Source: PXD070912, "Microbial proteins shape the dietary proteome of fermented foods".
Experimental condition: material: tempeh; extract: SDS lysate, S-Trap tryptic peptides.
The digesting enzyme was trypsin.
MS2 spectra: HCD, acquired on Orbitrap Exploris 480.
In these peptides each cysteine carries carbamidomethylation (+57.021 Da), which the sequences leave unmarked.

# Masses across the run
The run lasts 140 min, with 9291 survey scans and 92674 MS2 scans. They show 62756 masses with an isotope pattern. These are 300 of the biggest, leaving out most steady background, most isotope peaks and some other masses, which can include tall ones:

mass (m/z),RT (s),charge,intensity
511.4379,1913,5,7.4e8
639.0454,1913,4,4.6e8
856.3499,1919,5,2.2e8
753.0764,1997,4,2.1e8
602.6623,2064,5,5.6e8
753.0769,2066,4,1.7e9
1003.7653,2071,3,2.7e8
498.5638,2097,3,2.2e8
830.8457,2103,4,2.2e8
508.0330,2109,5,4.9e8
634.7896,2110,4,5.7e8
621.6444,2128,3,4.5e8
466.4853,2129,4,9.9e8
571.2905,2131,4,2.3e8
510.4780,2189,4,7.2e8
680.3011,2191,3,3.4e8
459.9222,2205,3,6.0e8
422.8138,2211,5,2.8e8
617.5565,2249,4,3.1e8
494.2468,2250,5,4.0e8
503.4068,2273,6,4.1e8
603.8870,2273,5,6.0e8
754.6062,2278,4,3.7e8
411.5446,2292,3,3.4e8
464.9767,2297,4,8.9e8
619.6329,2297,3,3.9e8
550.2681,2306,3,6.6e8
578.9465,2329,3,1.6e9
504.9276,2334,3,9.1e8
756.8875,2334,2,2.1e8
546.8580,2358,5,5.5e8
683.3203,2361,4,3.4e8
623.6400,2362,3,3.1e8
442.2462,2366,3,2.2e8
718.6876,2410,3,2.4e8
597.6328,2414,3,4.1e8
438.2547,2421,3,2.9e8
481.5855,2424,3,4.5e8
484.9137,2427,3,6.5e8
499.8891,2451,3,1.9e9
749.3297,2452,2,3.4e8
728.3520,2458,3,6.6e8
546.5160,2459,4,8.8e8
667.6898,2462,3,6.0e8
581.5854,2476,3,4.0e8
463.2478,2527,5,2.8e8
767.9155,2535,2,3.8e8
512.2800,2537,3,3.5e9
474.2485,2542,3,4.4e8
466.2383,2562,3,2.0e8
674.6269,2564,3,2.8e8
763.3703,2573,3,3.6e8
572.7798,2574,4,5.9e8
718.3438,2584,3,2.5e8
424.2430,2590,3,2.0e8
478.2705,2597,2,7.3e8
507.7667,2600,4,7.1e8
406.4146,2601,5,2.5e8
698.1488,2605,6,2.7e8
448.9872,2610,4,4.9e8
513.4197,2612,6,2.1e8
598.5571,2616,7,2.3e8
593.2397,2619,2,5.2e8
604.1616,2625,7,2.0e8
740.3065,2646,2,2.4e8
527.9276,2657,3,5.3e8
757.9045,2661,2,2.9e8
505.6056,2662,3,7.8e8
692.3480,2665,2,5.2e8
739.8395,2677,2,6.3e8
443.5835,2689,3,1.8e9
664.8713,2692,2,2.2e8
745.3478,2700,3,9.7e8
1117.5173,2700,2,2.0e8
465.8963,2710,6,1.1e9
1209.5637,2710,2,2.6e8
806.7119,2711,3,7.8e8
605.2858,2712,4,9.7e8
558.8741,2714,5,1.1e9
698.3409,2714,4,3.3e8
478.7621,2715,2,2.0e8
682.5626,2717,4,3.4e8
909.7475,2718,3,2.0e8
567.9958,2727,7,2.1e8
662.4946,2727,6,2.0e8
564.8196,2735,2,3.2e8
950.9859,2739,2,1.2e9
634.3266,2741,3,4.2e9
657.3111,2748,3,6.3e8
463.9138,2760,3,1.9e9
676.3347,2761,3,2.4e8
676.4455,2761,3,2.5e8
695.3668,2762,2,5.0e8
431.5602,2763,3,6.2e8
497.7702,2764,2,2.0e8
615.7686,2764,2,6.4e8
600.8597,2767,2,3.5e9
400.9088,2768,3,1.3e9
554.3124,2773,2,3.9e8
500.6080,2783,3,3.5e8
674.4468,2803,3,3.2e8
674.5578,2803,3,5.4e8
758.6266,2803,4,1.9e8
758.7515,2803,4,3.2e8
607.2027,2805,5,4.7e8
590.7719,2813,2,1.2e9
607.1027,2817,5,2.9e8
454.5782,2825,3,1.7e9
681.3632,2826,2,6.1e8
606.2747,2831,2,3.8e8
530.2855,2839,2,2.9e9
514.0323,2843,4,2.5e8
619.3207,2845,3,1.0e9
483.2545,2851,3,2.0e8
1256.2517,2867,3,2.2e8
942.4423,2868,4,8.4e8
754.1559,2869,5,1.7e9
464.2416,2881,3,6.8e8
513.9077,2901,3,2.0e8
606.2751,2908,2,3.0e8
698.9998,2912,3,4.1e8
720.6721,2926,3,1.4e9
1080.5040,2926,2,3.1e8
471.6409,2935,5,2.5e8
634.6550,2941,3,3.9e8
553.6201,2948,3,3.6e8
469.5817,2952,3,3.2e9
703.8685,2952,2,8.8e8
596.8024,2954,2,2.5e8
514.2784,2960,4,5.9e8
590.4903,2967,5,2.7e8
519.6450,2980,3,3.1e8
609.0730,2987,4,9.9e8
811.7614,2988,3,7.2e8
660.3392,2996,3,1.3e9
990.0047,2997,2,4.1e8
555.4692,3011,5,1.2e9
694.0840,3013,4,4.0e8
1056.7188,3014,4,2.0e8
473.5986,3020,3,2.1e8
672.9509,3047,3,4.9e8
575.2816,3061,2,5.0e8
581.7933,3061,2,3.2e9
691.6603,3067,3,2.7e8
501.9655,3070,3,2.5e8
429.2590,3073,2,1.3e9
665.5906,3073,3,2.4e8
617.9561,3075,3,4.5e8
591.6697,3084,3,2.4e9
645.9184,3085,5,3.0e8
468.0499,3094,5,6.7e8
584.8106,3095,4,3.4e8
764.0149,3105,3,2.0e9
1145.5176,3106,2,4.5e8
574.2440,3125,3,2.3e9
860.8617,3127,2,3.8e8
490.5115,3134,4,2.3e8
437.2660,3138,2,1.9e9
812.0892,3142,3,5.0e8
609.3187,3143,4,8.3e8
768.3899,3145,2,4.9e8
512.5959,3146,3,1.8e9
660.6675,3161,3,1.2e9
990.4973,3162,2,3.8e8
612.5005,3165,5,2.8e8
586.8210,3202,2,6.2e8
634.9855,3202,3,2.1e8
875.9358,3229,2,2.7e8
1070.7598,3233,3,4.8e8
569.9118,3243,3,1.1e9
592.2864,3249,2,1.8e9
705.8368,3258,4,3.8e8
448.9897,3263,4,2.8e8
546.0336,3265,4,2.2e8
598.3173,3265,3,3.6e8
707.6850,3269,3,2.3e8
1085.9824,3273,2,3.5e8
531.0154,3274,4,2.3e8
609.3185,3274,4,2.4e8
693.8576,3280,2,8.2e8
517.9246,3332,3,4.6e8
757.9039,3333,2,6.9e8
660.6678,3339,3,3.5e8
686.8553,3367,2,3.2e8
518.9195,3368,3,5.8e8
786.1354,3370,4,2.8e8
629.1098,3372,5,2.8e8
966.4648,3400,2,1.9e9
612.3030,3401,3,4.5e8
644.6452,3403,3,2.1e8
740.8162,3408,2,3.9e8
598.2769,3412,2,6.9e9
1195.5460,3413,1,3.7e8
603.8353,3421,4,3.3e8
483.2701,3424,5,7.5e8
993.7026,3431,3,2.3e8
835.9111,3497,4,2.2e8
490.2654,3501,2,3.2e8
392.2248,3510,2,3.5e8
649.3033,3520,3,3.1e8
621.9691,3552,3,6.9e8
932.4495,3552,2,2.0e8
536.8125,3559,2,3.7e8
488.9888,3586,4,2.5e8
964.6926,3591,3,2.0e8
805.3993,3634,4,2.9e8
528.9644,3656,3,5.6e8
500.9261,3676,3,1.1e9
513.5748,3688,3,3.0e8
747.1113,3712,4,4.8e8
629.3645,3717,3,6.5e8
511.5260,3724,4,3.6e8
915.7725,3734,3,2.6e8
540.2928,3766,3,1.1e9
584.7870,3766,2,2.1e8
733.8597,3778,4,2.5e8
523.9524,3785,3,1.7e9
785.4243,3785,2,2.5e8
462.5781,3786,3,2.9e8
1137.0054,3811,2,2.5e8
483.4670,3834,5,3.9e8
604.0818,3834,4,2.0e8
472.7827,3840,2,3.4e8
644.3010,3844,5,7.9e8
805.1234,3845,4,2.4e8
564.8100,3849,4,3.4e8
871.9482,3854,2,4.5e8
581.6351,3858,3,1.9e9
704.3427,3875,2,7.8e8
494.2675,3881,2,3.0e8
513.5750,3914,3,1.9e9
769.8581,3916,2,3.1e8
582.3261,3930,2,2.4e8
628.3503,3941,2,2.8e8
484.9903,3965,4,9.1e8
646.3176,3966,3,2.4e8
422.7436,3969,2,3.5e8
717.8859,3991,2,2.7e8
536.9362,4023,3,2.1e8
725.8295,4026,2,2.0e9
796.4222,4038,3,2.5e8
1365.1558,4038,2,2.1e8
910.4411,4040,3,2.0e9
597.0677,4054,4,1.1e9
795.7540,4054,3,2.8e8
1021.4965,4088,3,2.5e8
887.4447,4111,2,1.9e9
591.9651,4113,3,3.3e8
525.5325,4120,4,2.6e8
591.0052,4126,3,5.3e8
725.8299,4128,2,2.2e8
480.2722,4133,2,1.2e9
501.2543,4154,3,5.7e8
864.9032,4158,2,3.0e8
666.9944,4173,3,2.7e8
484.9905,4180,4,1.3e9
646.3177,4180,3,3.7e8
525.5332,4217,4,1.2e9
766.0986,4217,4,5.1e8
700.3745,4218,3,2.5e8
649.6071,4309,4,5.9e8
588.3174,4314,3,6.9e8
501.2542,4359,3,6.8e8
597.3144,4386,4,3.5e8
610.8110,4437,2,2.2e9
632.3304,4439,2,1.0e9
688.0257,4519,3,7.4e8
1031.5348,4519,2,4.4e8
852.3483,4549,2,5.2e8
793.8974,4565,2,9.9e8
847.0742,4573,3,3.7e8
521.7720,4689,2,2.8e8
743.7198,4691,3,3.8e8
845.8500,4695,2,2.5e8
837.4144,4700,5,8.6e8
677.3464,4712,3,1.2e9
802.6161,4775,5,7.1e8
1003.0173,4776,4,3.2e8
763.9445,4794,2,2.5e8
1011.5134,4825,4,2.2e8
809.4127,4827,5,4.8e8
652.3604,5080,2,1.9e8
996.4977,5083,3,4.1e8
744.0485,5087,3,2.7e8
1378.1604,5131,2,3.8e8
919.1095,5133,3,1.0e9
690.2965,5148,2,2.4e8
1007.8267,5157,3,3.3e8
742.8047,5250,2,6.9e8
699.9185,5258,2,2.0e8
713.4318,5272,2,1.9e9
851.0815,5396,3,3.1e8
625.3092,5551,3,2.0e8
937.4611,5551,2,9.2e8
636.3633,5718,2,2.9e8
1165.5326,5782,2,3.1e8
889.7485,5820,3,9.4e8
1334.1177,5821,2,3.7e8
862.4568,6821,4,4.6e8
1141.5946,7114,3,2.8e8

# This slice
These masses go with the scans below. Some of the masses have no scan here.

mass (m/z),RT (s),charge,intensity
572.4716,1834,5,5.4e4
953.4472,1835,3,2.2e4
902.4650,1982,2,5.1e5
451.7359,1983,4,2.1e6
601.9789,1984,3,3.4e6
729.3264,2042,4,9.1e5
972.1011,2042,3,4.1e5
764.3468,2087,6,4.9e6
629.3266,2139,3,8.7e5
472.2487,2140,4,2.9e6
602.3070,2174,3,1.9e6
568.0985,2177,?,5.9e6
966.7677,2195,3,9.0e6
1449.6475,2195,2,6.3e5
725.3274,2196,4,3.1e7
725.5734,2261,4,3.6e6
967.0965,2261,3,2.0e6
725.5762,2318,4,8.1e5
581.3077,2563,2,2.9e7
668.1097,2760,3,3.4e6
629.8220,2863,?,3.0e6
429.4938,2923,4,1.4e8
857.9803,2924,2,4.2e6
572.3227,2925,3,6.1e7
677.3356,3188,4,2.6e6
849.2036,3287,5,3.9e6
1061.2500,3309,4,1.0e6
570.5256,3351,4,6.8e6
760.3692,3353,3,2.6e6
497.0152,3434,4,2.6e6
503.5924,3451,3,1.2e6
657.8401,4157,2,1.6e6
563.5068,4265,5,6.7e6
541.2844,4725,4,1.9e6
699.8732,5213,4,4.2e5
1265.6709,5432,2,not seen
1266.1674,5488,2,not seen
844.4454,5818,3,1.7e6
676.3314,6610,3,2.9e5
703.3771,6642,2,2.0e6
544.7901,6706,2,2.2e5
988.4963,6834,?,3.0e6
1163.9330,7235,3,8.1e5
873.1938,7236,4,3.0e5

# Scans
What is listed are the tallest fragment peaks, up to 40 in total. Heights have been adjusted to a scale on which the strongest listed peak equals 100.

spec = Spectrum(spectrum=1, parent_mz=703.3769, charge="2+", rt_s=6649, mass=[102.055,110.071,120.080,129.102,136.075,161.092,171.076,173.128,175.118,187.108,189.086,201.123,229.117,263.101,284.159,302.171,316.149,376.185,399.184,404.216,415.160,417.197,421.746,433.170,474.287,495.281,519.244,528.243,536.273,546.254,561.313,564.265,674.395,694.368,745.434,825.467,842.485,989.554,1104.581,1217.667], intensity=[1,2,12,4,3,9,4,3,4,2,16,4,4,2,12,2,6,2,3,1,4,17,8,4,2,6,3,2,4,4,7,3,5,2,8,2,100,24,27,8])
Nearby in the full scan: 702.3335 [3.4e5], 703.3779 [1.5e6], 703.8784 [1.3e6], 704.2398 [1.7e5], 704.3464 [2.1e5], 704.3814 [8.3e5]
Assigned peaks: y1 = 175.118; y4 = 561.313; y5 = 674.395; y6 = 745.434; y7 = 842.485; y7^2 = 421.746; y8 = 989.554; y8^2 = 495.281; y9 = 1104.581; y10 = 1217.667; b2 = 189.086; b3 = 302.171; b4 = 417.197; b5 = 564.265; y7-17 = 825.467; b2-18 = 171.076; b3-18 = 284.159; b4-18 = 399.184; b5-18 = 546.254; a2 = 161.092; a5 = 536.273; p-18^2 = 694.368; int. SL-28 = 173.128; int. SL = 201.123; int. LD = 229.117; int. DF = 263.101; int. SLD = 316.149; int. LDF = 376.185; imm. F = 120.080
Top candidate: TSLDFPALSWLR (prob. 0.99)

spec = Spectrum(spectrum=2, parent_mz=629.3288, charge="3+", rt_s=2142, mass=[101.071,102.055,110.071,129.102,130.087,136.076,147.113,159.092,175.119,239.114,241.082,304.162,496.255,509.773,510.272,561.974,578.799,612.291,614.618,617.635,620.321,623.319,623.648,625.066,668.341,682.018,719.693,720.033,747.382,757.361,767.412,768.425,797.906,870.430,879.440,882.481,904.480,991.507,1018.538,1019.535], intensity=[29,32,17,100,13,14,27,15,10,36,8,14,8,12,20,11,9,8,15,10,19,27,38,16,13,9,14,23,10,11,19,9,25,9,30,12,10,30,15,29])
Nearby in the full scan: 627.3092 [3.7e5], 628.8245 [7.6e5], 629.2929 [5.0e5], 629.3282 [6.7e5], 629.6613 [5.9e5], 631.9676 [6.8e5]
Assigned peaks: y1 = 147.113; y8 = 904.480; y9 = 991.507; y9^2 = 496.255; y13^2 = 747.382; y14^2 = 797.906; y15^2 = 879.440; b5 = 668.341; b6 = 767.412; b15^2 = 870.430; y1-18 = 129.102; y1-17 = 130.087; p-18^3 = 623.319; p-17^3 = 623.648; imm. Q = 101.071; imm. E = 102.055; imm. Y = 136.076
Top candidate: KYTFQVQSGDAEKKEK (prob. 0.99)

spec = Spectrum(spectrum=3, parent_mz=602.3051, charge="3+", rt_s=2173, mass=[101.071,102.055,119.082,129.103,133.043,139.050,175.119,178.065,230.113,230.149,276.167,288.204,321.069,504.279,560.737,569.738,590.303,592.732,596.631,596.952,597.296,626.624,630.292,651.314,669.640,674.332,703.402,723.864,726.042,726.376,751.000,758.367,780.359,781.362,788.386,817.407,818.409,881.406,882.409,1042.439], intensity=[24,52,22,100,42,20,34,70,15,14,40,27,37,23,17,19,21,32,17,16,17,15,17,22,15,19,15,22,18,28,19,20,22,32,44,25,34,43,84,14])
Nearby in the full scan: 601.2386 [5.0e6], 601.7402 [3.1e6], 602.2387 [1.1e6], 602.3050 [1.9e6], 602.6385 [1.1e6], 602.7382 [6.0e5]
Assigned peaks: y1 = 175.119; y2 = 276.167; y12^2 = 674.332; y13^2 = 723.864; y14^2 = 788.386; b2 = 230.149; b7 = 758.367; p-17^3 = 596.631; imm. Q = 101.071; imm. E = 102.055
Top candidate: TKEVGQDIQSKAQ(deam)DTR (prob. 0.45) / TKEVGQDIQ(deam)SKAQDTR (prob. 0.40)
Positional isomers that this scan does not fully resolve.

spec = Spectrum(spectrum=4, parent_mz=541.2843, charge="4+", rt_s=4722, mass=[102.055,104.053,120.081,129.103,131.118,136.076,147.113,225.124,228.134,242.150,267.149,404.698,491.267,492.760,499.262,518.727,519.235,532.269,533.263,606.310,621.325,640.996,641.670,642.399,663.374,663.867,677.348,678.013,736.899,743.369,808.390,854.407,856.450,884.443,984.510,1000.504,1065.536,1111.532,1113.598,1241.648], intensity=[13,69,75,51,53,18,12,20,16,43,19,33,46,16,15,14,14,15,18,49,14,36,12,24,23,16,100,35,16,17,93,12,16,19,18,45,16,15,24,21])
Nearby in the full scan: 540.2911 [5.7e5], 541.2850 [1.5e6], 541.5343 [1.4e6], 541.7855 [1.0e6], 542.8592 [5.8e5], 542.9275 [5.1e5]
Assigned peaks: y1 = 147.113; y5 = 606.310; y6 = 677.348; y7 = 808.390; y7^2 = 404.698; y10 = 1065.536; y10^2 = 533.263; y18^3 = 640.996; b2 = 242.150; b9 = 984.510; b9^2 = 492.760; b12 = 1241.648; b12^2 = 621.325; y1-18 = 129.103; b2-17 = 225.124; imm. E = 102.055; imm. M = 104.053
Top candidate: LQSDALREAISGIMADSKEK (prob. 0.90)

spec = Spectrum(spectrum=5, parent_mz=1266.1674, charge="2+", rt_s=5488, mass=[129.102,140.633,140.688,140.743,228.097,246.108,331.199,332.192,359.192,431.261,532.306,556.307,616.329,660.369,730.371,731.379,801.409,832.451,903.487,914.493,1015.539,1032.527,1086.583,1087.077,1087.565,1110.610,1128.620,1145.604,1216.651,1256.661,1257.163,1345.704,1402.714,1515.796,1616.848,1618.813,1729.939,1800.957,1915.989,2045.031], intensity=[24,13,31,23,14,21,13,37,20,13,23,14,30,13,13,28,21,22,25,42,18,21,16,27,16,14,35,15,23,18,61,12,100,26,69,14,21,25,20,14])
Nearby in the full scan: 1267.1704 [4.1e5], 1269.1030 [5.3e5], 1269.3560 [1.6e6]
Assigned peaks: y3 = 332.192; y4 = 431.261; y5 = 532.306; y6 = 660.369; y8 = 832.451; y9 = 903.487; y10 = 1032.527; y11 = 1145.604; y12 = 1216.651; y13 = 1345.704; y14 = 1402.714; y15 = 1515.796; y16 = 1616.848; y17 = 1729.939; y18 = 1800.957; y21^2 = 1086.583; b3 = 246.108; b4 = 359.192; b6 = 616.329; b7 = 730.371; b8 = 801.409; b9 = 914.493; b10 = 1015.539; b11 = 1128.620; y1-18 = 129.102; b3-18 = 228.097; b11-18 = 1110.610; a4 = 331.199; p-18^2 = 1256.661; p-17^2 = 1257.163; b7 13C = 731.379; y21^2 13C = 1087.077
Top candidate: SSAIKENAITIGEALEATAQTVGQK selected as M+1 (prob. 0.90)

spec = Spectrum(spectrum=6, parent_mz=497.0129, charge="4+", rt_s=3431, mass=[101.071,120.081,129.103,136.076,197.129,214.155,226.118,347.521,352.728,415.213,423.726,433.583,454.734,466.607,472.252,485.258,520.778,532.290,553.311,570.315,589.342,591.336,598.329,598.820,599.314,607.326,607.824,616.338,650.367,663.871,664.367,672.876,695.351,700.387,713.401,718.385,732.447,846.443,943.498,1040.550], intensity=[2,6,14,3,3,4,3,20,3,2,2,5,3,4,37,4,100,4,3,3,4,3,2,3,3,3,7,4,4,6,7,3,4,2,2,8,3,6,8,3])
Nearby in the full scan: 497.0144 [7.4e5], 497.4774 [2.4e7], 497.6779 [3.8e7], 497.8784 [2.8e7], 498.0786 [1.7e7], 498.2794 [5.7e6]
Assigned peaks: -
Top candidate: none found

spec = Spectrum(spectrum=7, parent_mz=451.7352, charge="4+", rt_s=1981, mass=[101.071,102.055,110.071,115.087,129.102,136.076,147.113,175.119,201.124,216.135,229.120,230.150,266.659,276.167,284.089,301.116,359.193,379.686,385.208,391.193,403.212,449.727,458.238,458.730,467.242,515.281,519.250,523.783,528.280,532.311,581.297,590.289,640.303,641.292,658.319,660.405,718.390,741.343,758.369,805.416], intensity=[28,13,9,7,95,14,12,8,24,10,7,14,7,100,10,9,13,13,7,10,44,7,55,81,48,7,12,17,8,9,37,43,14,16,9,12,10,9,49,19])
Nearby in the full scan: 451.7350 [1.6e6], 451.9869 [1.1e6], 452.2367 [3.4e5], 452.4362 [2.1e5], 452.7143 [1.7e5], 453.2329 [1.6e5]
Assigned peaks: y1 = 175.119; y2 = 276.167; y3 = 391.193; y4 = 519.250; y5 = 590.289; y6 = 718.390; y7 = 805.416; y7^2 = 403.212; y8^2 = 467.242; y9^2 = 523.783; y10^2 = 581.297; b2 = 230.150; b3 = 359.193; b5 = 515.281; b7 = 758.369; b7^2 = 379.686; y8-18^2 = 458.238; y8-17^2 = 458.730; b7-17 = 741.343; int. EV-28 = 201.124; int. SK = 216.135; int. EV = 229.120; int. GQD = 301.116; imm. Q = 101.071; imm. E = 102.055
Top candidate: TKEVGQDIQSKAQDTR (prob. 0.99)

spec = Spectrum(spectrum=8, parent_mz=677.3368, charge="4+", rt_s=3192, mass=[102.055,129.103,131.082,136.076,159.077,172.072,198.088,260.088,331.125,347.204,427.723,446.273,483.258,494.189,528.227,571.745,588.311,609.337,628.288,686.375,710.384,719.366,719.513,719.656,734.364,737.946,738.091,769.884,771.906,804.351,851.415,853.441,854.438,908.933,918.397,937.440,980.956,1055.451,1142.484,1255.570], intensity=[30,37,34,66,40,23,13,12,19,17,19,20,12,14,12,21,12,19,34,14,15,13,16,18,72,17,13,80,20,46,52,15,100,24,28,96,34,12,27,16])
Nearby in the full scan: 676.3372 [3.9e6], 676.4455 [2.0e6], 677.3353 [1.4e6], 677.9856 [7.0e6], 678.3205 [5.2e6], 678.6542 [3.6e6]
Assigned peaks: y3 = 347.204; y4 = 446.273; y5 = 609.337; y6 = 710.384; y11^2 = 588.311; y13^2 = 686.375; y15^2 = 771.906; y16^2 = 853.441; b2 = 172.072; imm. E = 102.055; imm. Y = 136.076
Top candidate: GNVEKQTDEYGNPVHAASVTYVATR (prob. 0.90)

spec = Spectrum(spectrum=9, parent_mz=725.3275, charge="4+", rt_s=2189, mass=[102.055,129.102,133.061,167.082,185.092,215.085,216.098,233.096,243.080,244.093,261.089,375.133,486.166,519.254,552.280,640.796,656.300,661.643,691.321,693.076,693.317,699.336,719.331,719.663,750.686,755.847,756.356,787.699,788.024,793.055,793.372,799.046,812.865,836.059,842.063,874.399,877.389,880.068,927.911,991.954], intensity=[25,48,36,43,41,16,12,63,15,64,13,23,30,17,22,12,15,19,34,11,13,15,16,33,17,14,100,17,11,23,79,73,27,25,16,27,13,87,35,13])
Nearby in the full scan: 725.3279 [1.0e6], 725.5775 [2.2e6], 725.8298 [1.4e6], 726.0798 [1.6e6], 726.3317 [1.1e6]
Assigned peaks: y6 = 552.280; y10^2 = 519.254; y12^2 = 640.796; y13^2 = 691.321; y14^2 = 755.847; y15^2 = 812.865; y16^2 = 877.389; y17^2 = 927.911; y18^2 = 991.954; y18^3 = 661.643; y19^3 = 699.336; y21^3 = 756.356; y22^3 = 799.046; y24^3 = 880.068; b2 = 261.089; y1-18 = 129.102; b2-18 = 243.080; b4-18 = 486.166; a1 = 102.055; a2 = 233.096; int. DQ-28 = 216.098; int. DQ = 244.093; int. MDQ = 375.133
Top candidate: EMDQQGNLKTENETQDNDQKGYGGAK (prob. 0.99)

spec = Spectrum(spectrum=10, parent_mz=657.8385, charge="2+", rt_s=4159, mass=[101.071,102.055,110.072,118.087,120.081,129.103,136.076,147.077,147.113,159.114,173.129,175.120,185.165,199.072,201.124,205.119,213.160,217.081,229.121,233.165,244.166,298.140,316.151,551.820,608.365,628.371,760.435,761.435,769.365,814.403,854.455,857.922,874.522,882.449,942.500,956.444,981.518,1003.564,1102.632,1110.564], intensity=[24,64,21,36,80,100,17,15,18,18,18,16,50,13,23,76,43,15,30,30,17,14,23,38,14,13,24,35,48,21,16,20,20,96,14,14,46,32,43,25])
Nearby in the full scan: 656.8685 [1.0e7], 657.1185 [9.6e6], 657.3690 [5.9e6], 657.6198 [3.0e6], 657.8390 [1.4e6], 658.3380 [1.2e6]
Assigned peaks: y1 = 118.087; y2 = 205.119; b8 = 769.365; b9 = 882.449; b10 = 981.518; b11 = 1110.564; y3-18 = 316.151; a2 = 233.165; a9 = 854.455; imm. E = 102.055; imm. H = 110.072; imm. F = 120.081
Top candidate: IFGHEAGGIVESV (prob. 0.90)

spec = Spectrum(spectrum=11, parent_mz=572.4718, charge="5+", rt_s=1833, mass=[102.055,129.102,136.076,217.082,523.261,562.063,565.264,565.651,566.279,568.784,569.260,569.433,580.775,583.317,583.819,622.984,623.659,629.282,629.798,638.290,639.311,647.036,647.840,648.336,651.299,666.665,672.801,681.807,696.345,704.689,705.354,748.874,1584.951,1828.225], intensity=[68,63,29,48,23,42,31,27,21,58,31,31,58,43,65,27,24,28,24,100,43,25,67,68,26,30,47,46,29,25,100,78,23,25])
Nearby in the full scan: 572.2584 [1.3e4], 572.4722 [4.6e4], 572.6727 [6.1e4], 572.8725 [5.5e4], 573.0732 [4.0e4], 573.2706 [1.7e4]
Assigned peaks: y10^2 = 583.317; y11^2 = 647.840; y12^2 = 705.354; y13^2 = 748.874; b10^2 = 523.261; b11^2 = 580.775; b12^2 = 638.290; b13^2 = 681.807; y1-18 = 129.102; y12-18^2 = 696.345; b12-18^2 = 629.282; b13-18^2 = 672.801; int. SE = 217.082; imm. E = 102.055; y11^2 13C = 648.336
Top candidate: KDKPVSSSSEDDSSDEDEVNAKKPHK (prob. 0.90)

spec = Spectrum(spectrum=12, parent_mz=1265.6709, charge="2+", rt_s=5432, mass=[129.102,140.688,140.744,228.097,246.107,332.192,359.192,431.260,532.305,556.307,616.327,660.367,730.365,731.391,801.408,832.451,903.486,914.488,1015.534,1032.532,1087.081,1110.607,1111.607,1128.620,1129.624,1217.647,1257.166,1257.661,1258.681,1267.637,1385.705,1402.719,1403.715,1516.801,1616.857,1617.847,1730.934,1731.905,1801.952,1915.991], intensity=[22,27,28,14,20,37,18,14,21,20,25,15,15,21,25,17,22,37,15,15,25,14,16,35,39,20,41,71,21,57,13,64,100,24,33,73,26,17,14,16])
Assigned peaks: y3 = 332.192; y4 = 431.260; y5 = 532.305; y6 = 660.367; y7 = 731.391; y8 = 832.451; y9 = 903.486; y10 = 1032.532; y14 = 1402.719; y16 = 1616.857; b3 = 246.107; b4 = 359.192; b6 = 616.327; b7 = 730.365; b8 = 801.408; b9 = 914.488; b10 = 1015.534; b11 = 1128.620; b14 = 1385.705; y1-18 = 129.102; b3-18 = 228.097; b11-18 = 1110.607; b11-17 = 1111.607; p-17^2 = 1257.166; b11 13C = 1129.624; p-17^2 13C = 1257.661; y14 13C = 1403.715
Top candidate: SSAIKENAITIGEALEATAQTVGQK (prob. 0.99)

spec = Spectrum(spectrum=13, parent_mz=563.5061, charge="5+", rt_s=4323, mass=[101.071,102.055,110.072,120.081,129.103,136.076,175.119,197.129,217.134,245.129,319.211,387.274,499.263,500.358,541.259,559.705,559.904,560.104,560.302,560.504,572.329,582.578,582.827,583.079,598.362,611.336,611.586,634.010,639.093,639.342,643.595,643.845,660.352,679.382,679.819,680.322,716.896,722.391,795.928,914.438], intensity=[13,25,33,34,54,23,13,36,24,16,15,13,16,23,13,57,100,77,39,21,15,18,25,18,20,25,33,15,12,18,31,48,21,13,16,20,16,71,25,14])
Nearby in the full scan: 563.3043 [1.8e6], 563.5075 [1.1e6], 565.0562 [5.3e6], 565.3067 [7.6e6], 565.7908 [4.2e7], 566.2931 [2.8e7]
Assigned peaks: y1 = 175.119; y3 = 387.274; y4 = 500.358; y5^2 = 319.211; y10^2 = 598.362; y16^3 = 634.010; b12-18^2 = 679.819; a1 = 101.071; p-18^5 = 559.705; p-17^5 = 559.904; imm. E = 102.055; imm. H = 110.072; imm. Y = 136.076; p-17^5 13C = 560.104; p-17^5 13C2 = 560.302; p-17^5 13C3 = 560.504; b12-18^2 13C = 680.322
Top candidate: QLEDGRTLADYNIQKESTLHLVLR selected as M+1 (prob. 0.55) / QLEDGRTLADYDIQKESTLHLVLR (prob. 0.30)
The evidence is split between these peptides.

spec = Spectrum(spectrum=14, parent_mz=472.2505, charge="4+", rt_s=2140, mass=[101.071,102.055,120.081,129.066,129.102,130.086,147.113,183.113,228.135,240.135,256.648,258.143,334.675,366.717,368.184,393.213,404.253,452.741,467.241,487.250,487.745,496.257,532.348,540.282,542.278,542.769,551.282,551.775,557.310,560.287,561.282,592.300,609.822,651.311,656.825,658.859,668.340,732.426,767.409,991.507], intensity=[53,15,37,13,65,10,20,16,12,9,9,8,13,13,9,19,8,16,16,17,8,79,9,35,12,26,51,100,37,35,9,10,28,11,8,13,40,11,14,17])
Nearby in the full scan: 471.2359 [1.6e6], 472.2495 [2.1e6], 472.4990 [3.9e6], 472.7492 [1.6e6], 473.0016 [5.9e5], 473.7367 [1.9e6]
The same neutral mass as scan 2, in a different charge state and at about the same time. Recurring here: scan 2's b5, b6, y1, y9 and y9^2.
Assigned peaks: y1 = 147.113; y3 = 404.253; y4 = 532.348; y6 = 732.426; y6^2 = 366.717; y8^2 = 452.741; y9 = 991.507; y9^2 = 496.257; y10^2 = 560.287; y11^2 = 609.822; b3 = 393.213; b4 = 540.282; b5 = 668.340; b5^2 = 334.675; b6 = 767.409; y1-18 = 129.102; y1-17 = 130.086; y2-18 = 258.143; y9-18^2 = 487.250; y9-17^2 = 487.745; y10-18^2 = 551.282; y10-17^2 = 551.775; b5-17 = 651.311; int. QV = 228.135; imm. Q = 101.071; imm. E = 102.055; imm. F = 120.081
Top candidate: KYTFQVQSGDAEKKEK (prob. 0.99)

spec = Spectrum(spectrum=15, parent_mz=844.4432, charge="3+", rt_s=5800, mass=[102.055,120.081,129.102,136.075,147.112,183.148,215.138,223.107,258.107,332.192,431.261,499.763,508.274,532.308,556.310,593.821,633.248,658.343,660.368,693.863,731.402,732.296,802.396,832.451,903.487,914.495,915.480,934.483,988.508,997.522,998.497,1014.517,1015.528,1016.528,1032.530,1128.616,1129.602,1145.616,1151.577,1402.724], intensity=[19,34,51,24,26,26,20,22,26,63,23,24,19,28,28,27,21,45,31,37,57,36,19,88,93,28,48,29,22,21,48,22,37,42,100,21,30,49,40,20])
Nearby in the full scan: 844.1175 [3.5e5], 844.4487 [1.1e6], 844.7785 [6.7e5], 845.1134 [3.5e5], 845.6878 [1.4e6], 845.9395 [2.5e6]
Compared with scan 12, this peptide measures about 0.98 Da heavier. Recurring here: that scan's y4, y5, y6, y7, y8, y9, y10 and y14. Shifted by that mass: scan 12's b8 to 802.396, b9 to 915.480, b10 to 1016.528, b11 to 1129.602.
Assigned peaks: y1 = 147.112; y3 = 332.192; y4 = 431.261; y5 = 532.308; y6 = 660.368; y7 = 731.402; y8 = 832.451; y9 = 903.487; y10 = 1032.530; y11 = 1145.616; y14 = 1402.724; b8 = 802.396; b9 = 915.480; b10 = 1016.528; b11 = 1129.602; b12^2 = 593.821; b13^2 = 658.343; b14^2 = 693.863; y1-18 = 129.102; y10-18 = 1014.517; b10-18^2 = 499.763; b11-18^2 = 556.310; int. IT = 215.138; int. GEA = 258.107; imm. E = 102.055
Top candidate: SSAIKEN(deam)AITIGEALEATAQTVGQK (prob. 0.85)

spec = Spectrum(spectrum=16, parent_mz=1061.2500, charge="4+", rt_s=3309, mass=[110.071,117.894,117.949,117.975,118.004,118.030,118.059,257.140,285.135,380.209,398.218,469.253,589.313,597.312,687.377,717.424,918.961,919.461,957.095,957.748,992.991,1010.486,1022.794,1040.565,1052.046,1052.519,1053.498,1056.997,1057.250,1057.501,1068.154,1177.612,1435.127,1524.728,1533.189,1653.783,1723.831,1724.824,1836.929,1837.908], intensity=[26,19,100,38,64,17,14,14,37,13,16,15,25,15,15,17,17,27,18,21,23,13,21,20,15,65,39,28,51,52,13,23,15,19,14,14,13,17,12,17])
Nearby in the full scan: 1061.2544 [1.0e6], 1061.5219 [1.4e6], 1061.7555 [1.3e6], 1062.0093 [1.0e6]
Assigned peaks: y10 = 1040.565; y11 = 1177.612; y11^2 = 589.313; y13^2 = 687.377; y17 = 1836.929; y17^2 = 918.961; b24^2 = 1435.127; b24^3 = 957.095; b26^2 = 1533.189; b27^3 = 1068.154; p-17^4 = 1056.997; imm. H = 110.071; y17^2 13C = 919.461; p-17^4 13C = 1057.250; p-17^4 13C2 = 1057.501
Top candidate: HYDDQGRKVDEYGNVERQTDEYGNPVHATSVTYVATK (prob. 0.60)
Likely also present: HFLAQSFNTNEDTAEKLR/2 at m/z 1061.01, with b2 = 285.135; b3 = 398.218; b5 = 597.312; y6 = 717.424; y13 = 1524.728; y15 = 1723.831

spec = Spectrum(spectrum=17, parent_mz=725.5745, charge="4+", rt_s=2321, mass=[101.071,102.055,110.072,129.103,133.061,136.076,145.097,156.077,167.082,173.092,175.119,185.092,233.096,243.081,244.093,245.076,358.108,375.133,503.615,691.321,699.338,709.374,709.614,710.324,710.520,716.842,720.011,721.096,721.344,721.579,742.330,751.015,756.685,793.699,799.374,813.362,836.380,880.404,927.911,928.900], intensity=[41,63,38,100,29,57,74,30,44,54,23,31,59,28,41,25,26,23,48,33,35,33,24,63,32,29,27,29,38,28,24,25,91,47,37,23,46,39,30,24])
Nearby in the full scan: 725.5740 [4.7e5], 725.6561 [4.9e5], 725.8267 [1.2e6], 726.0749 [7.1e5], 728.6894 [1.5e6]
Assigned peaks: y13^2 = 691.321; y17^2 = 927.911; y19^3 = 699.338; y1-18 = 129.103; b2-18 = 243.081; b3-18 = 358.108; a1 = 102.055; a2 = 233.096; int. MDQ = 375.133; imm. Q = 101.071; imm. Y = 136.076
Top candidate: EMDQQGNLKTENETQDNDQKGYGGAK selected as M+1 (prob. 0.20) / EMDQQGN(deam)LKTENETQDNDQKGYGGAK (prob. 0.15) / EMDQQGNLKTEN(deam)ETQDNDQKGYGGAK (prob. 0.10) / EMDQ(deam)QGNLKTENETQDNDQKGYGGAK (prob. 0.05)

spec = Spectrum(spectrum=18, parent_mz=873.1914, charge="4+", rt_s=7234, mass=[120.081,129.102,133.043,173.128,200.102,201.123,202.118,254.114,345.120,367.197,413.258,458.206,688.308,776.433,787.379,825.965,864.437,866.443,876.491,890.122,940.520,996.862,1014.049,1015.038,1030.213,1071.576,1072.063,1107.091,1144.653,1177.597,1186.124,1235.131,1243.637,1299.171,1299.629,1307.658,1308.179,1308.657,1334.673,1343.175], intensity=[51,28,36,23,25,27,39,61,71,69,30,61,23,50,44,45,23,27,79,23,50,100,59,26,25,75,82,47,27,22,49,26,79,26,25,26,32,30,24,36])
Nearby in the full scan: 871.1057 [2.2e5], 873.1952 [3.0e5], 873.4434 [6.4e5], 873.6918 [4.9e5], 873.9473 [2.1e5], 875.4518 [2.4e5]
Assigned peaks: y7^2 = 413.258; y14^2 = 776.433; y15^2 = 825.965; y16^2 = 876.491; y17^2 = 940.520; y18^2 = 1014.049; y19^2 = 1071.576; y20^2 = 1107.091; y22^2 = 1186.124; y23^2 = 1243.637; y24^2 = 1307.658; y25^2 = 1343.175; b3 = 345.120; b4 = 458.206; y22-17^2 = 1177.597; y23-17^2 = 1235.131; y24-17^2 = 1299.171; y25-17^2 = 1334.673; b6-18 = 688.308; b7-18 = 787.379; int. TV-28 = 173.128; int. AQ = 200.102; int. TV = 201.123; imm. F = 120.081; imm. C(cam) = 133.043
Top candidate: (ac)-AACIFTVAQDGTADFQTVQEAIDAVPLGNIRR (prob. 0.90)

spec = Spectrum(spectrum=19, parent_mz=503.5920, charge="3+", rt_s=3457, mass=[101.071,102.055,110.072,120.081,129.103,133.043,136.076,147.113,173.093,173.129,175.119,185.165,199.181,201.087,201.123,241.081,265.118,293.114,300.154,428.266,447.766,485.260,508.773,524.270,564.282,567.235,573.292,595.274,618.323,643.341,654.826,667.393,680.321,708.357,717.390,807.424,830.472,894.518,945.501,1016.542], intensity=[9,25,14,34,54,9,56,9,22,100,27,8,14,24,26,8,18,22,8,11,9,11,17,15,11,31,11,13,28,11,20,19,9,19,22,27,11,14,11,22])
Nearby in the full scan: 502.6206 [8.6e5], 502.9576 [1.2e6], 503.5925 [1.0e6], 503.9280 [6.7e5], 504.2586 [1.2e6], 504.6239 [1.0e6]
Assigned peaks: y1 = 147.113; y7 = 830.472; y8 = 1016.542; y8^2 = 508.773; y9^2 = 573.292; y10^2 = 654.826; b2 = 201.123; y1-18 = 129.103; y9-18^2 = 564.282; a2 = 173.129; imm. E = 102.055; imm. Y = 136.076
Top candidate: TVYEWELLNDVK (prob. 0.75)

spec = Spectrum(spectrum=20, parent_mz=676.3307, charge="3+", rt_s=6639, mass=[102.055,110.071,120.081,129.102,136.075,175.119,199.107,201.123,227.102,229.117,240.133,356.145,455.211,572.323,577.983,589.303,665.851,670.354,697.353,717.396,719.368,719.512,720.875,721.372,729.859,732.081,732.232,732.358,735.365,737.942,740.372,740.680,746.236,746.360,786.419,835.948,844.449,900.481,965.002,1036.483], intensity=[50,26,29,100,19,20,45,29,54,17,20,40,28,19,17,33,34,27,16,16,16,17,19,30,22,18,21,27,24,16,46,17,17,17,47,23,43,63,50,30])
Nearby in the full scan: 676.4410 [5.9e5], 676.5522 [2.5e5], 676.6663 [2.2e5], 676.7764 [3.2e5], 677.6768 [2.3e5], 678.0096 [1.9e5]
Assigned peaks: -
Top candidate: no confident match

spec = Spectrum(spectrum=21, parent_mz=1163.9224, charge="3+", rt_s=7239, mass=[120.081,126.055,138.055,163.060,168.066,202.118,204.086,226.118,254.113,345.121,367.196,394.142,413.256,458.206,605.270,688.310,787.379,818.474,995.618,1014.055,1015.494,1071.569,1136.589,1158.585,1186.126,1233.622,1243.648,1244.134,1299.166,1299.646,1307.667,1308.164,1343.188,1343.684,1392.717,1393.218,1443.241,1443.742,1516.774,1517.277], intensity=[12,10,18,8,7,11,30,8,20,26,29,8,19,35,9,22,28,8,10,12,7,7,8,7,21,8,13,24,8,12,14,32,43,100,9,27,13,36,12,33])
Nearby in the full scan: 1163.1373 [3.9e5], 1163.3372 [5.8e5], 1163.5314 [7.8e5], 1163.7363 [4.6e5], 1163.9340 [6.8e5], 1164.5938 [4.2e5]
The same neutral mass as scan 18, at another charge and at about the same time. Shared peaks include that scan's b4, y7^2, y18^2, y19^2, y22^2, y23^2, y24^2 and y25^2.
Assigned peaks: y7^2 = 413.256; y9 = 995.618; y18^2 = 1014.055; y19^2 = 1071.569; y22^2 = 1186.126; y23^2 = 1243.648; y24^2 = 1307.667; y25^2 = 1343.188; y26^2 = 1392.717; y27^2 = 1443.241; y28^2 = 1516.774; b3 = 345.121; b4 = 458.206; b5 = 605.270; b6-18 = 688.310; b7-18 = 787.379; imm. F = 120.081; y24^2 13C = 1308.164; y25^2 13C = 1343.684; y26^2 13C = 1393.218; y27^2 13C = 1443.742; y28^2 13C = 1517.277
Top candidate: (ac)-AACIFTVAQDGTADFQTVQEAIDAVPLGNIRR (prob. 0.90)

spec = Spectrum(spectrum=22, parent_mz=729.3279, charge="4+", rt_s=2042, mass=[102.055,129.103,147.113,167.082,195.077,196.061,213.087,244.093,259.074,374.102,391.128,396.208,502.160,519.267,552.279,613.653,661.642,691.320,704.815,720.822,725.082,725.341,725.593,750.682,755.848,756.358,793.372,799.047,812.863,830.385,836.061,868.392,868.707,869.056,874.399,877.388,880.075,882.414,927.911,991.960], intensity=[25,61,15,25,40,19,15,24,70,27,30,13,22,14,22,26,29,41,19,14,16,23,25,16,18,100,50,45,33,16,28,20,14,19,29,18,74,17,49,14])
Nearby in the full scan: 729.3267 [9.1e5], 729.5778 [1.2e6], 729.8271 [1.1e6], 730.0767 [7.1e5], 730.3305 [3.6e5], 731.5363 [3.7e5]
Against scan 9, the neutral mass is about 16.00 Da heavier. The peaks in common include that scan's y15^2, y16^2, y17^2, y18^2, y18^3, y21^3, y22^3 and y24^3.
Assigned peaks: y1 = 147.113; y6 = 552.279; y13^2 = 691.320; y14^2 = 755.848; y15^2 = 812.863; y16^2 = 877.388; y17^2 = 927.911; y18^2 = 991.960; y18^3 = 661.642; y21^3 = 756.358; y22^3 = 799.047; y24^3 = 880.075; y1-18 = 129.103; y8-17^2 = 396.208; b2-64 = 213.087; b2-18 = 259.074; b3-18 = 374.102; b4-18 = 502.160; a1 = 102.055; int. DQ = 244.093; int. M(ox)DQ = 391.128
Top candidate: EM(ox)DQQGNLKTENETQDNDQKGYGGAK (prob. 0.90)

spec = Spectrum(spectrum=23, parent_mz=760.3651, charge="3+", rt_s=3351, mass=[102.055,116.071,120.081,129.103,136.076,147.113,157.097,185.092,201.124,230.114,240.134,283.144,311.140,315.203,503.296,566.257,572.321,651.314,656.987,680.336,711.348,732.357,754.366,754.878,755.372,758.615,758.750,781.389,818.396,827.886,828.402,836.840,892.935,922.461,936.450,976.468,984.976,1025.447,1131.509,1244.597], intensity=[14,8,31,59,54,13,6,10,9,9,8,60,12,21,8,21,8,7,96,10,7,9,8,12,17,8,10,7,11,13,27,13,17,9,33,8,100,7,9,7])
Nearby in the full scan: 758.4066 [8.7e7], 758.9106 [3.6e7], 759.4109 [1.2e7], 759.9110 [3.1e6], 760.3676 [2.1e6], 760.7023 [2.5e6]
Assigned peaks: y1 = 147.113; y3 = 315.203; y14^2 = 754.878; y16^2 = 892.935; y17^2 = 936.450; y18^2 = 984.976; y18^3 = 656.987; b2 = 311.140; y1-18 = 129.103; y2-17 = 201.124; y18-17^2 = 976.468; a2 = 283.144; p-18^3 = 754.366; int. PS-28 = 157.097; int. PS = 185.092; imm. E = 102.055; imm. F = 120.081; imm. Y = 136.076
Top candidate: FYPSEFGNDVDRTHAVEPAK (prob. 0.90)

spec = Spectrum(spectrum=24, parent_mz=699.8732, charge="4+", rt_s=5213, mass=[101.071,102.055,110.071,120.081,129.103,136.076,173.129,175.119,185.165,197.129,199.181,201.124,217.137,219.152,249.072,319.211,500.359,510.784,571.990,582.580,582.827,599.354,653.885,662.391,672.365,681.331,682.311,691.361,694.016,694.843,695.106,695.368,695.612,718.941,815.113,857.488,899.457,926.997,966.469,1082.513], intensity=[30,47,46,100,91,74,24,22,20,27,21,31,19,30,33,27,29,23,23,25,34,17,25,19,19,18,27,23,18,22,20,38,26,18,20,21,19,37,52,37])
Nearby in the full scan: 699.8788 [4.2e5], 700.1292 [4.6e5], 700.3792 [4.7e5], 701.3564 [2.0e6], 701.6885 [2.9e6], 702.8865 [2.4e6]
Assigned peaks: y1 = 175.119; y4 = 500.359; y5^2 = 319.211; y11^2 = 662.391; y12^2 = 718.941; y21^3 = 815.113; b6 = 682.311; b10 = 1082.513; y11-17^2 = 653.885; a2 = 197.129; p-18^4 = 695.368; p-17^4 = 695.612; imm. Q = 101.071; imm. E = 102.055; imm. H = 110.071; imm. Y = 136.076
Top candidate: (pyro)-QLEDGRTLADYDIQKESTLHLVLR (prob. 0.90)

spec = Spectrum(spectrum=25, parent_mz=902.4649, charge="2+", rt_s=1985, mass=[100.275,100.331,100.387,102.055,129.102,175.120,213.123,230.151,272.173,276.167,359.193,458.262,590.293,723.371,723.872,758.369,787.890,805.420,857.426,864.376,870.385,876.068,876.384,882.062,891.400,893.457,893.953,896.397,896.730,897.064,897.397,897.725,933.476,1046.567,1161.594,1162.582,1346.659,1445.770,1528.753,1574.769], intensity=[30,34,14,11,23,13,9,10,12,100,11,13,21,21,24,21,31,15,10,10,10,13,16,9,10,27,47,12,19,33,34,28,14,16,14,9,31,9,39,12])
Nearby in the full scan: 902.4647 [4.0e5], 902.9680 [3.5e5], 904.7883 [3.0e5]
The same neutral mass as scan 7, at another charge and at about the same time. The peaks in common include scan 7's b2, b3, b7, y1, y2, y5 and y7.
Assigned peaks: y1 = 175.120; y2 = 276.167; y5 = 590.293; y7 = 805.420; y8 = 933.476; y9 = 1046.567; y10 = 1161.594; y12 = 1346.659; y13^2 = 723.371; y14 = 1574.769; y14^2 = 787.890; b2 = 230.151; b3 = 359.193; b4 = 458.262; b7 = 758.369; b14 = 1528.753; b2-17 = 213.123; p-18^2 = 893.457; p-17^2 = 893.953; imm. E = 102.055; y13^2 13C = 723.872
Top candidate: TKEVGQDIQSKAQDTR (prob. 0.99)

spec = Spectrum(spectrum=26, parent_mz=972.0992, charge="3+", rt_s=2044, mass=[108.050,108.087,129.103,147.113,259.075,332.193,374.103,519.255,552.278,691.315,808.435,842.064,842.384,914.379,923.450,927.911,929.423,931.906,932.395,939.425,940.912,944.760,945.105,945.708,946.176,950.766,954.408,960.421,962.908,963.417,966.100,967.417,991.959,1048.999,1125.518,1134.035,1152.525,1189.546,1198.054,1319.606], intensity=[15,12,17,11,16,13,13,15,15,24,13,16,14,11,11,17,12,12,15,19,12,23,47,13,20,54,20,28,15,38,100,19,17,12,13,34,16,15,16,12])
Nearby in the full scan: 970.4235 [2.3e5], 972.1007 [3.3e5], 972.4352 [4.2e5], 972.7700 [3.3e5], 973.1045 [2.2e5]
Same neutral mass as scan 22, at another charge and at about the same time. Shared peaks include scan 22's y1, y6, y13^2, y17^2 and y18^2.
Assigned peaks: y1 = 147.113; y4 = 332.193; y6 = 552.278; y8 = 808.435; y9 = 923.450; y10^2 = 519.255; y11 = 1152.525; y13^2 = 691.315; y17^2 = 927.911; y18^2 = 991.959; y21^2 = 1134.035; y22^2 = 1198.054; y24^2 = 1319.606; y1-18 = 129.103; y21-17^2 = 1125.518; y22-17^2 = 1189.546; b2-18 = 259.075; b3-18 = 374.103; b8-18 = 914.379; p-64^3 = 950.766; p-18^3 = 966.100
Top candidate: EM(ox)DQQGNLKTENETQDNDQKGYGGAK (prob. 0.99)

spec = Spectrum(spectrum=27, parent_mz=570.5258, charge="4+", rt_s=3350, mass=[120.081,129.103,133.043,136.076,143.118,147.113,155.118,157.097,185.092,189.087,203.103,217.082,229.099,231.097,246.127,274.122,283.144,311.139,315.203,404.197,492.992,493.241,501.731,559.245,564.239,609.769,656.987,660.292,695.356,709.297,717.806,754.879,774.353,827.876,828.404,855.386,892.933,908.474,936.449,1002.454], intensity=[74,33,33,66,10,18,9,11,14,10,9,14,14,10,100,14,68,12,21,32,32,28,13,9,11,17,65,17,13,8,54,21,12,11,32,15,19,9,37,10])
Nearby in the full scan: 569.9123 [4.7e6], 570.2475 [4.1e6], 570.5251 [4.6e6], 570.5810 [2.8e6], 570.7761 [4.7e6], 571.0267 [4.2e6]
Same neutral mass as scan 23, at another charge and at about the same time. The peaks in common include scan 23's b2, y1, y3, y14^2, y16^2, y17^2 and y18^3.
Assigned peaks: y1 = 147.113; y3 = 315.203; y14^2 = 754.879; y15^2 = 828.404; y16^2 = 892.933; y17^2 = 936.449; y18^3 = 656.987; y18^4 = 492.992; b2 = 311.139; y1-18 = 129.103; a2 = 283.144; int. PS-28 = 157.097; int. PS = 185.092; int. SE-28 = 189.087; int. SE = 217.082; imm. F = 120.081; imm. Y = 136.076; y18^4 13C = 493.241
Top candidate: FYPSEFGNDVDRTHAVEPAK (prob. 0.90)
Likely also present: CLDTTDFCYKPCK/3 at m/z 569.91, with b2 = 274.122; y3 = 404.197; y5 = 695.356; y6 = 855.386; y7 = 1002.454

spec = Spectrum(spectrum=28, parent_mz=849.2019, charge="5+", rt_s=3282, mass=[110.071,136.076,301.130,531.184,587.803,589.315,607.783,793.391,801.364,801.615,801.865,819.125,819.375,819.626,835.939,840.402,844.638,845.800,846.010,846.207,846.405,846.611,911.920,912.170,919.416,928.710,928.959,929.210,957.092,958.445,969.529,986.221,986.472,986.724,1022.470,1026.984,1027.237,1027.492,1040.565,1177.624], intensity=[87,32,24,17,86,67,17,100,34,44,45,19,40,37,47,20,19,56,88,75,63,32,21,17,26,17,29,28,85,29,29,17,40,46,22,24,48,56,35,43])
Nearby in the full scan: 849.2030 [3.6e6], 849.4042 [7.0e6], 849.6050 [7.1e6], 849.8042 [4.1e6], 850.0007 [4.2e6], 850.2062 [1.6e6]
Assigned peaks: y9 = 969.529; y10 = 1040.565; y11 = 1177.624; y11^2 = 589.315; b2 = 301.130; b4 = 531.184; b10^2 = 607.783; b24^3 = 957.092; b26^3 = 1022.470; p-17^5 = 845.800; imm. H = 110.071; imm. Y = 136.076
Top candidate: HYDDQGRKVDEYGNVERQTDEYGNPVHATSVTYVATK (prob. 0.60)

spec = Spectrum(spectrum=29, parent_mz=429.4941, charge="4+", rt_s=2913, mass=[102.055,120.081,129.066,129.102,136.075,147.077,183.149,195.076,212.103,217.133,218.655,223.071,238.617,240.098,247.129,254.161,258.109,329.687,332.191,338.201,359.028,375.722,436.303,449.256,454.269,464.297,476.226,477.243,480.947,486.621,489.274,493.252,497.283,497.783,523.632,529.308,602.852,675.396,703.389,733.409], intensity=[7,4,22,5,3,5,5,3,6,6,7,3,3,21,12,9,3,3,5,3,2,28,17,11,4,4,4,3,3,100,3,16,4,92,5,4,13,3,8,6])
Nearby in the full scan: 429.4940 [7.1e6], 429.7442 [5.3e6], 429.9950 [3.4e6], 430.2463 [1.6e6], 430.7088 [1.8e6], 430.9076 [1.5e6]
Assigned peaks: y4 = 497.283; y6^2 = 375.722; y7^2 = 449.256; y8^2 = 497.783; y8^3 = 332.191; y10^2 = 602.852; y11^3 = 454.269; y12^3 = 486.621; y13^3 = 529.308; b2 = 258.109; y2-18 = 254.161; y6-17 = 733.409; y8-17^2 = 489.274; b2-18 = 240.098; b4-18 = 493.252; b4-18^2 = 247.129; b6-18 = 703.389; a1 = 102.055; int. PRPI = 464.297; imm. F = 120.081
Top candidate: EQPRPIPFPRPQPR (prob. 0.99)

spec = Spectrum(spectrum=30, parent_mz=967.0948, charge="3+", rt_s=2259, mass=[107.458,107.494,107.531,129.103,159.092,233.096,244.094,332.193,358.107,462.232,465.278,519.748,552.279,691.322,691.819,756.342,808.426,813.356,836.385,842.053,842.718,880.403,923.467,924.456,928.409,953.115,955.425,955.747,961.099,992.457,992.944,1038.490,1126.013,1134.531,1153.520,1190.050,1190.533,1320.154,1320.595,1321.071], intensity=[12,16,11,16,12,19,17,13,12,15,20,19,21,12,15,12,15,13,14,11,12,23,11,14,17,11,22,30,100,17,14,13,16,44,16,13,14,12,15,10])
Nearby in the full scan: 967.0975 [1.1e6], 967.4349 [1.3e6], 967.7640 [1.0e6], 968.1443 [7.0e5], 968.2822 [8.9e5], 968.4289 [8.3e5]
Relative to scan 9, the neutral mass is about 0.98 Da heavier. The peaks in common include that scan's y6. Moved by the same mass, divided by the ion's charge: scan 9's y10^2 to 519.748, y13^2 to 691.819, y14^2 to 756.342, y15^2 to 813.356, y17^2 to 928.409.
Assigned peaks: y4 = 332.193; y6 = 552.279; y8 = 808.426; y9 = 923.467; y9^2 = 462.232; y10 = 1038.490; y10^2 = 519.748; y11 = 1153.520; y13^2 = 691.819; y14^2 = 756.342; y15^2 = 813.356; y17^2 = 928.409; y18^2 = 992.457; y21^2 = 1134.531; y24^3 = 880.403; y1-18 = 129.103; y21-17^2 = 1126.013; y22-17^2 = 1190.050; b3-18 = 358.107; a2 = 233.096; p-18^3 = 961.099; int. DQ = 244.094
Top candidate: EMDQQGNLKTENETQDN(deam)DQKGYGGAK (prob. 0.90)

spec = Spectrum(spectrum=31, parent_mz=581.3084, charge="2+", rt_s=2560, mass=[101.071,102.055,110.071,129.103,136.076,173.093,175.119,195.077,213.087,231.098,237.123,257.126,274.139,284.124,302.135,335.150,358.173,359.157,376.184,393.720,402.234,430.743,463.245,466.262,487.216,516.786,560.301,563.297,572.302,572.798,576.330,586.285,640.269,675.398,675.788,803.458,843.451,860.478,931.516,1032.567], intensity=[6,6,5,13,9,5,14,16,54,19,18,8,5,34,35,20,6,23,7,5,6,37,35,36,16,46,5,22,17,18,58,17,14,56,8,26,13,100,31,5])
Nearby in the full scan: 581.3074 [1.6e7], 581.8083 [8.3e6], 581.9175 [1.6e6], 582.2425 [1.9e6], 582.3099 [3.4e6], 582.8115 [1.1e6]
Assigned peaks: y1 = 175.119; y2 = 335.150; y3 = 463.245; y4 = 576.330; y5 = 675.398; y6 = 803.458; y6^2 = 402.234; y7 = 860.478; y7^2 = 430.743; y8 = 931.516; y8^2 = 466.262; y9 = 1032.567; y9^2 = 516.786; b2 = 231.098; b3 = 302.135; b4 = 359.157; b5 = 487.216; b6 = 586.285; y6-17^2 = 393.720; y7-17 = 843.451; b2-18 = 213.087; b3-18 = 284.124; a1 = 102.055; a3 = 274.139; p-18^2 = 572.302; p-17^2 = 572.798; int. TA = 173.093; int. AGQ = 257.126; int. TAGQ = 358.173; imm. Q = 101.071
Top candidate: (ac)-STAGQVIKCR (prob. 0.99)

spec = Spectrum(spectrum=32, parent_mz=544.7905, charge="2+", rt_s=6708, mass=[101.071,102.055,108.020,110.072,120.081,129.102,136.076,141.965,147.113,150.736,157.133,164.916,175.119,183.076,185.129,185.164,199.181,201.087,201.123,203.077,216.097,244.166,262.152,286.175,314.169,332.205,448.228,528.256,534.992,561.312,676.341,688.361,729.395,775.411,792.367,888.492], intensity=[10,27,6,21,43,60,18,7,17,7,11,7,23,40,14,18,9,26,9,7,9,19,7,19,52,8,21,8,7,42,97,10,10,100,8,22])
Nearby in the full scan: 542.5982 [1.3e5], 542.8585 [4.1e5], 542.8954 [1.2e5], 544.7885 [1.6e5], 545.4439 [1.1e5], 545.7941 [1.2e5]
Assigned peaks: y1 = 175.119; y2 = 262.152; y3 = 448.228; y4 = 561.312; y5 = 676.341; y6 = 775.411; y7 = 888.492; b2 = 201.087; b3 = 314.169; b5 = 528.256; b2-18 = 183.076; a1 = 102.055; a3 = 286.175; int. AL-28 = 157.133; int. AL = 185.129
Top candidate: (ac)-SALVDIWSR (prob. 0.99)

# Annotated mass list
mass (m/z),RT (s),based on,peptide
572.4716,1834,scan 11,KDKPVSSSSEDDSSDEDEVNAKKPHK
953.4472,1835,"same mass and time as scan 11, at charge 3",KDKPVSSSSEDDSSDEDEVNAKKPHK
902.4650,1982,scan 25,TKEVGQDIQSKAQDTR
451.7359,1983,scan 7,TKEVGQDIQSKAQDTR
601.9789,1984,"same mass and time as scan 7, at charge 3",TKEVGQDIQSKAQDTR
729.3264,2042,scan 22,EM(ox)DQQGNLKTENETQDNDQKGYGGAK
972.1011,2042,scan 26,EM(ox)DQQGNLKTENETQDNDQKGYGGAK
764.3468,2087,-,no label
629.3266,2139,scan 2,KYTFQVQSGDAEKKEK
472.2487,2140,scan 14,KYTFQVQSGDAEKKEK
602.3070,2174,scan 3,TKEVGQDIQSKAQ(deam)DTR (only a guess)
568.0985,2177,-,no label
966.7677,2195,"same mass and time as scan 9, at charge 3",EMDQQGNLKTENETQDNDQKGYGGAK
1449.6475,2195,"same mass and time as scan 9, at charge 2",EMDQQGNLKTENETQDNDQKGYGGAK
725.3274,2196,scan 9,EMDQQGNLKTENETQDNDQKGYGGAK
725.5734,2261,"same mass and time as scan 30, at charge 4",EMDQQGNLKTENETQDN(deam)DQKGYGGAK
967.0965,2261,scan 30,EMDQQGNLKTENETQDN(deam)DQKGYGGAK
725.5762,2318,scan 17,EMDQQGNLKTENETQDNDQKGYGGAK selected as M+1 (only a guess)
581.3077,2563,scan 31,(ac)-STAGQVIKCR
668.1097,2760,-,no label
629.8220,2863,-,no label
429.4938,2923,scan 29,EQPRPIPFPRPQPR
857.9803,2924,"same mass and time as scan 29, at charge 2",EQPRPIPFPRPQPR
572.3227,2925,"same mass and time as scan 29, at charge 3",EQPRPIPFPRPQPR
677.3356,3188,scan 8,GNVEKQTDEYGNPVHAASVTYVATR
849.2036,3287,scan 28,HYDDQGRKVDEYGNVERQTDEYGNPVHATSVTYVATK (uncertain)
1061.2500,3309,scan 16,HYDDQGRKVDEYGNVERQTDEYGNPVHATSVTYVATK (uncertain)
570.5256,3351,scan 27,FYPSEFGNDVDRTHAVEPAK
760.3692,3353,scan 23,FYPSEFGNDVDRTHAVEPAK
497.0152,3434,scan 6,no label
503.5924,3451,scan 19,TVYEWELLNDVK (uncertain)
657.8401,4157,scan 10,IFGHEAGGIVESV
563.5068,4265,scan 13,QLEDGRTLADYNIQKESTLHLVLR selected as M+1 (uncertain)
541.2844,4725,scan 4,LQSDALREAISGIMADSKEK
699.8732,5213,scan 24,(pyro)-QLEDGRTLADYDIQKESTLHLVLR
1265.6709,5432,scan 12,SSAIKENAITIGEALEATAQTVGQK
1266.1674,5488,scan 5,SSAIKENAITIGEALEATAQTVGQK selected as M+1
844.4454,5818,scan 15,SSAIKEN(deam)AITIGEALEATAQTVGQK
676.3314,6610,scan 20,no label
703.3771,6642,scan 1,TSLDFPALSWLR
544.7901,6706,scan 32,(ac)-SALVDIWSR
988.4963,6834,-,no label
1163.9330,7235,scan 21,(ac)-AACIFTVAQDGTADFQTVQEAIDAVPLGNIRR
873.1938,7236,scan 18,(ac)-AACIFTVAQDGTADFQTVQEAIDAVPLGNIRR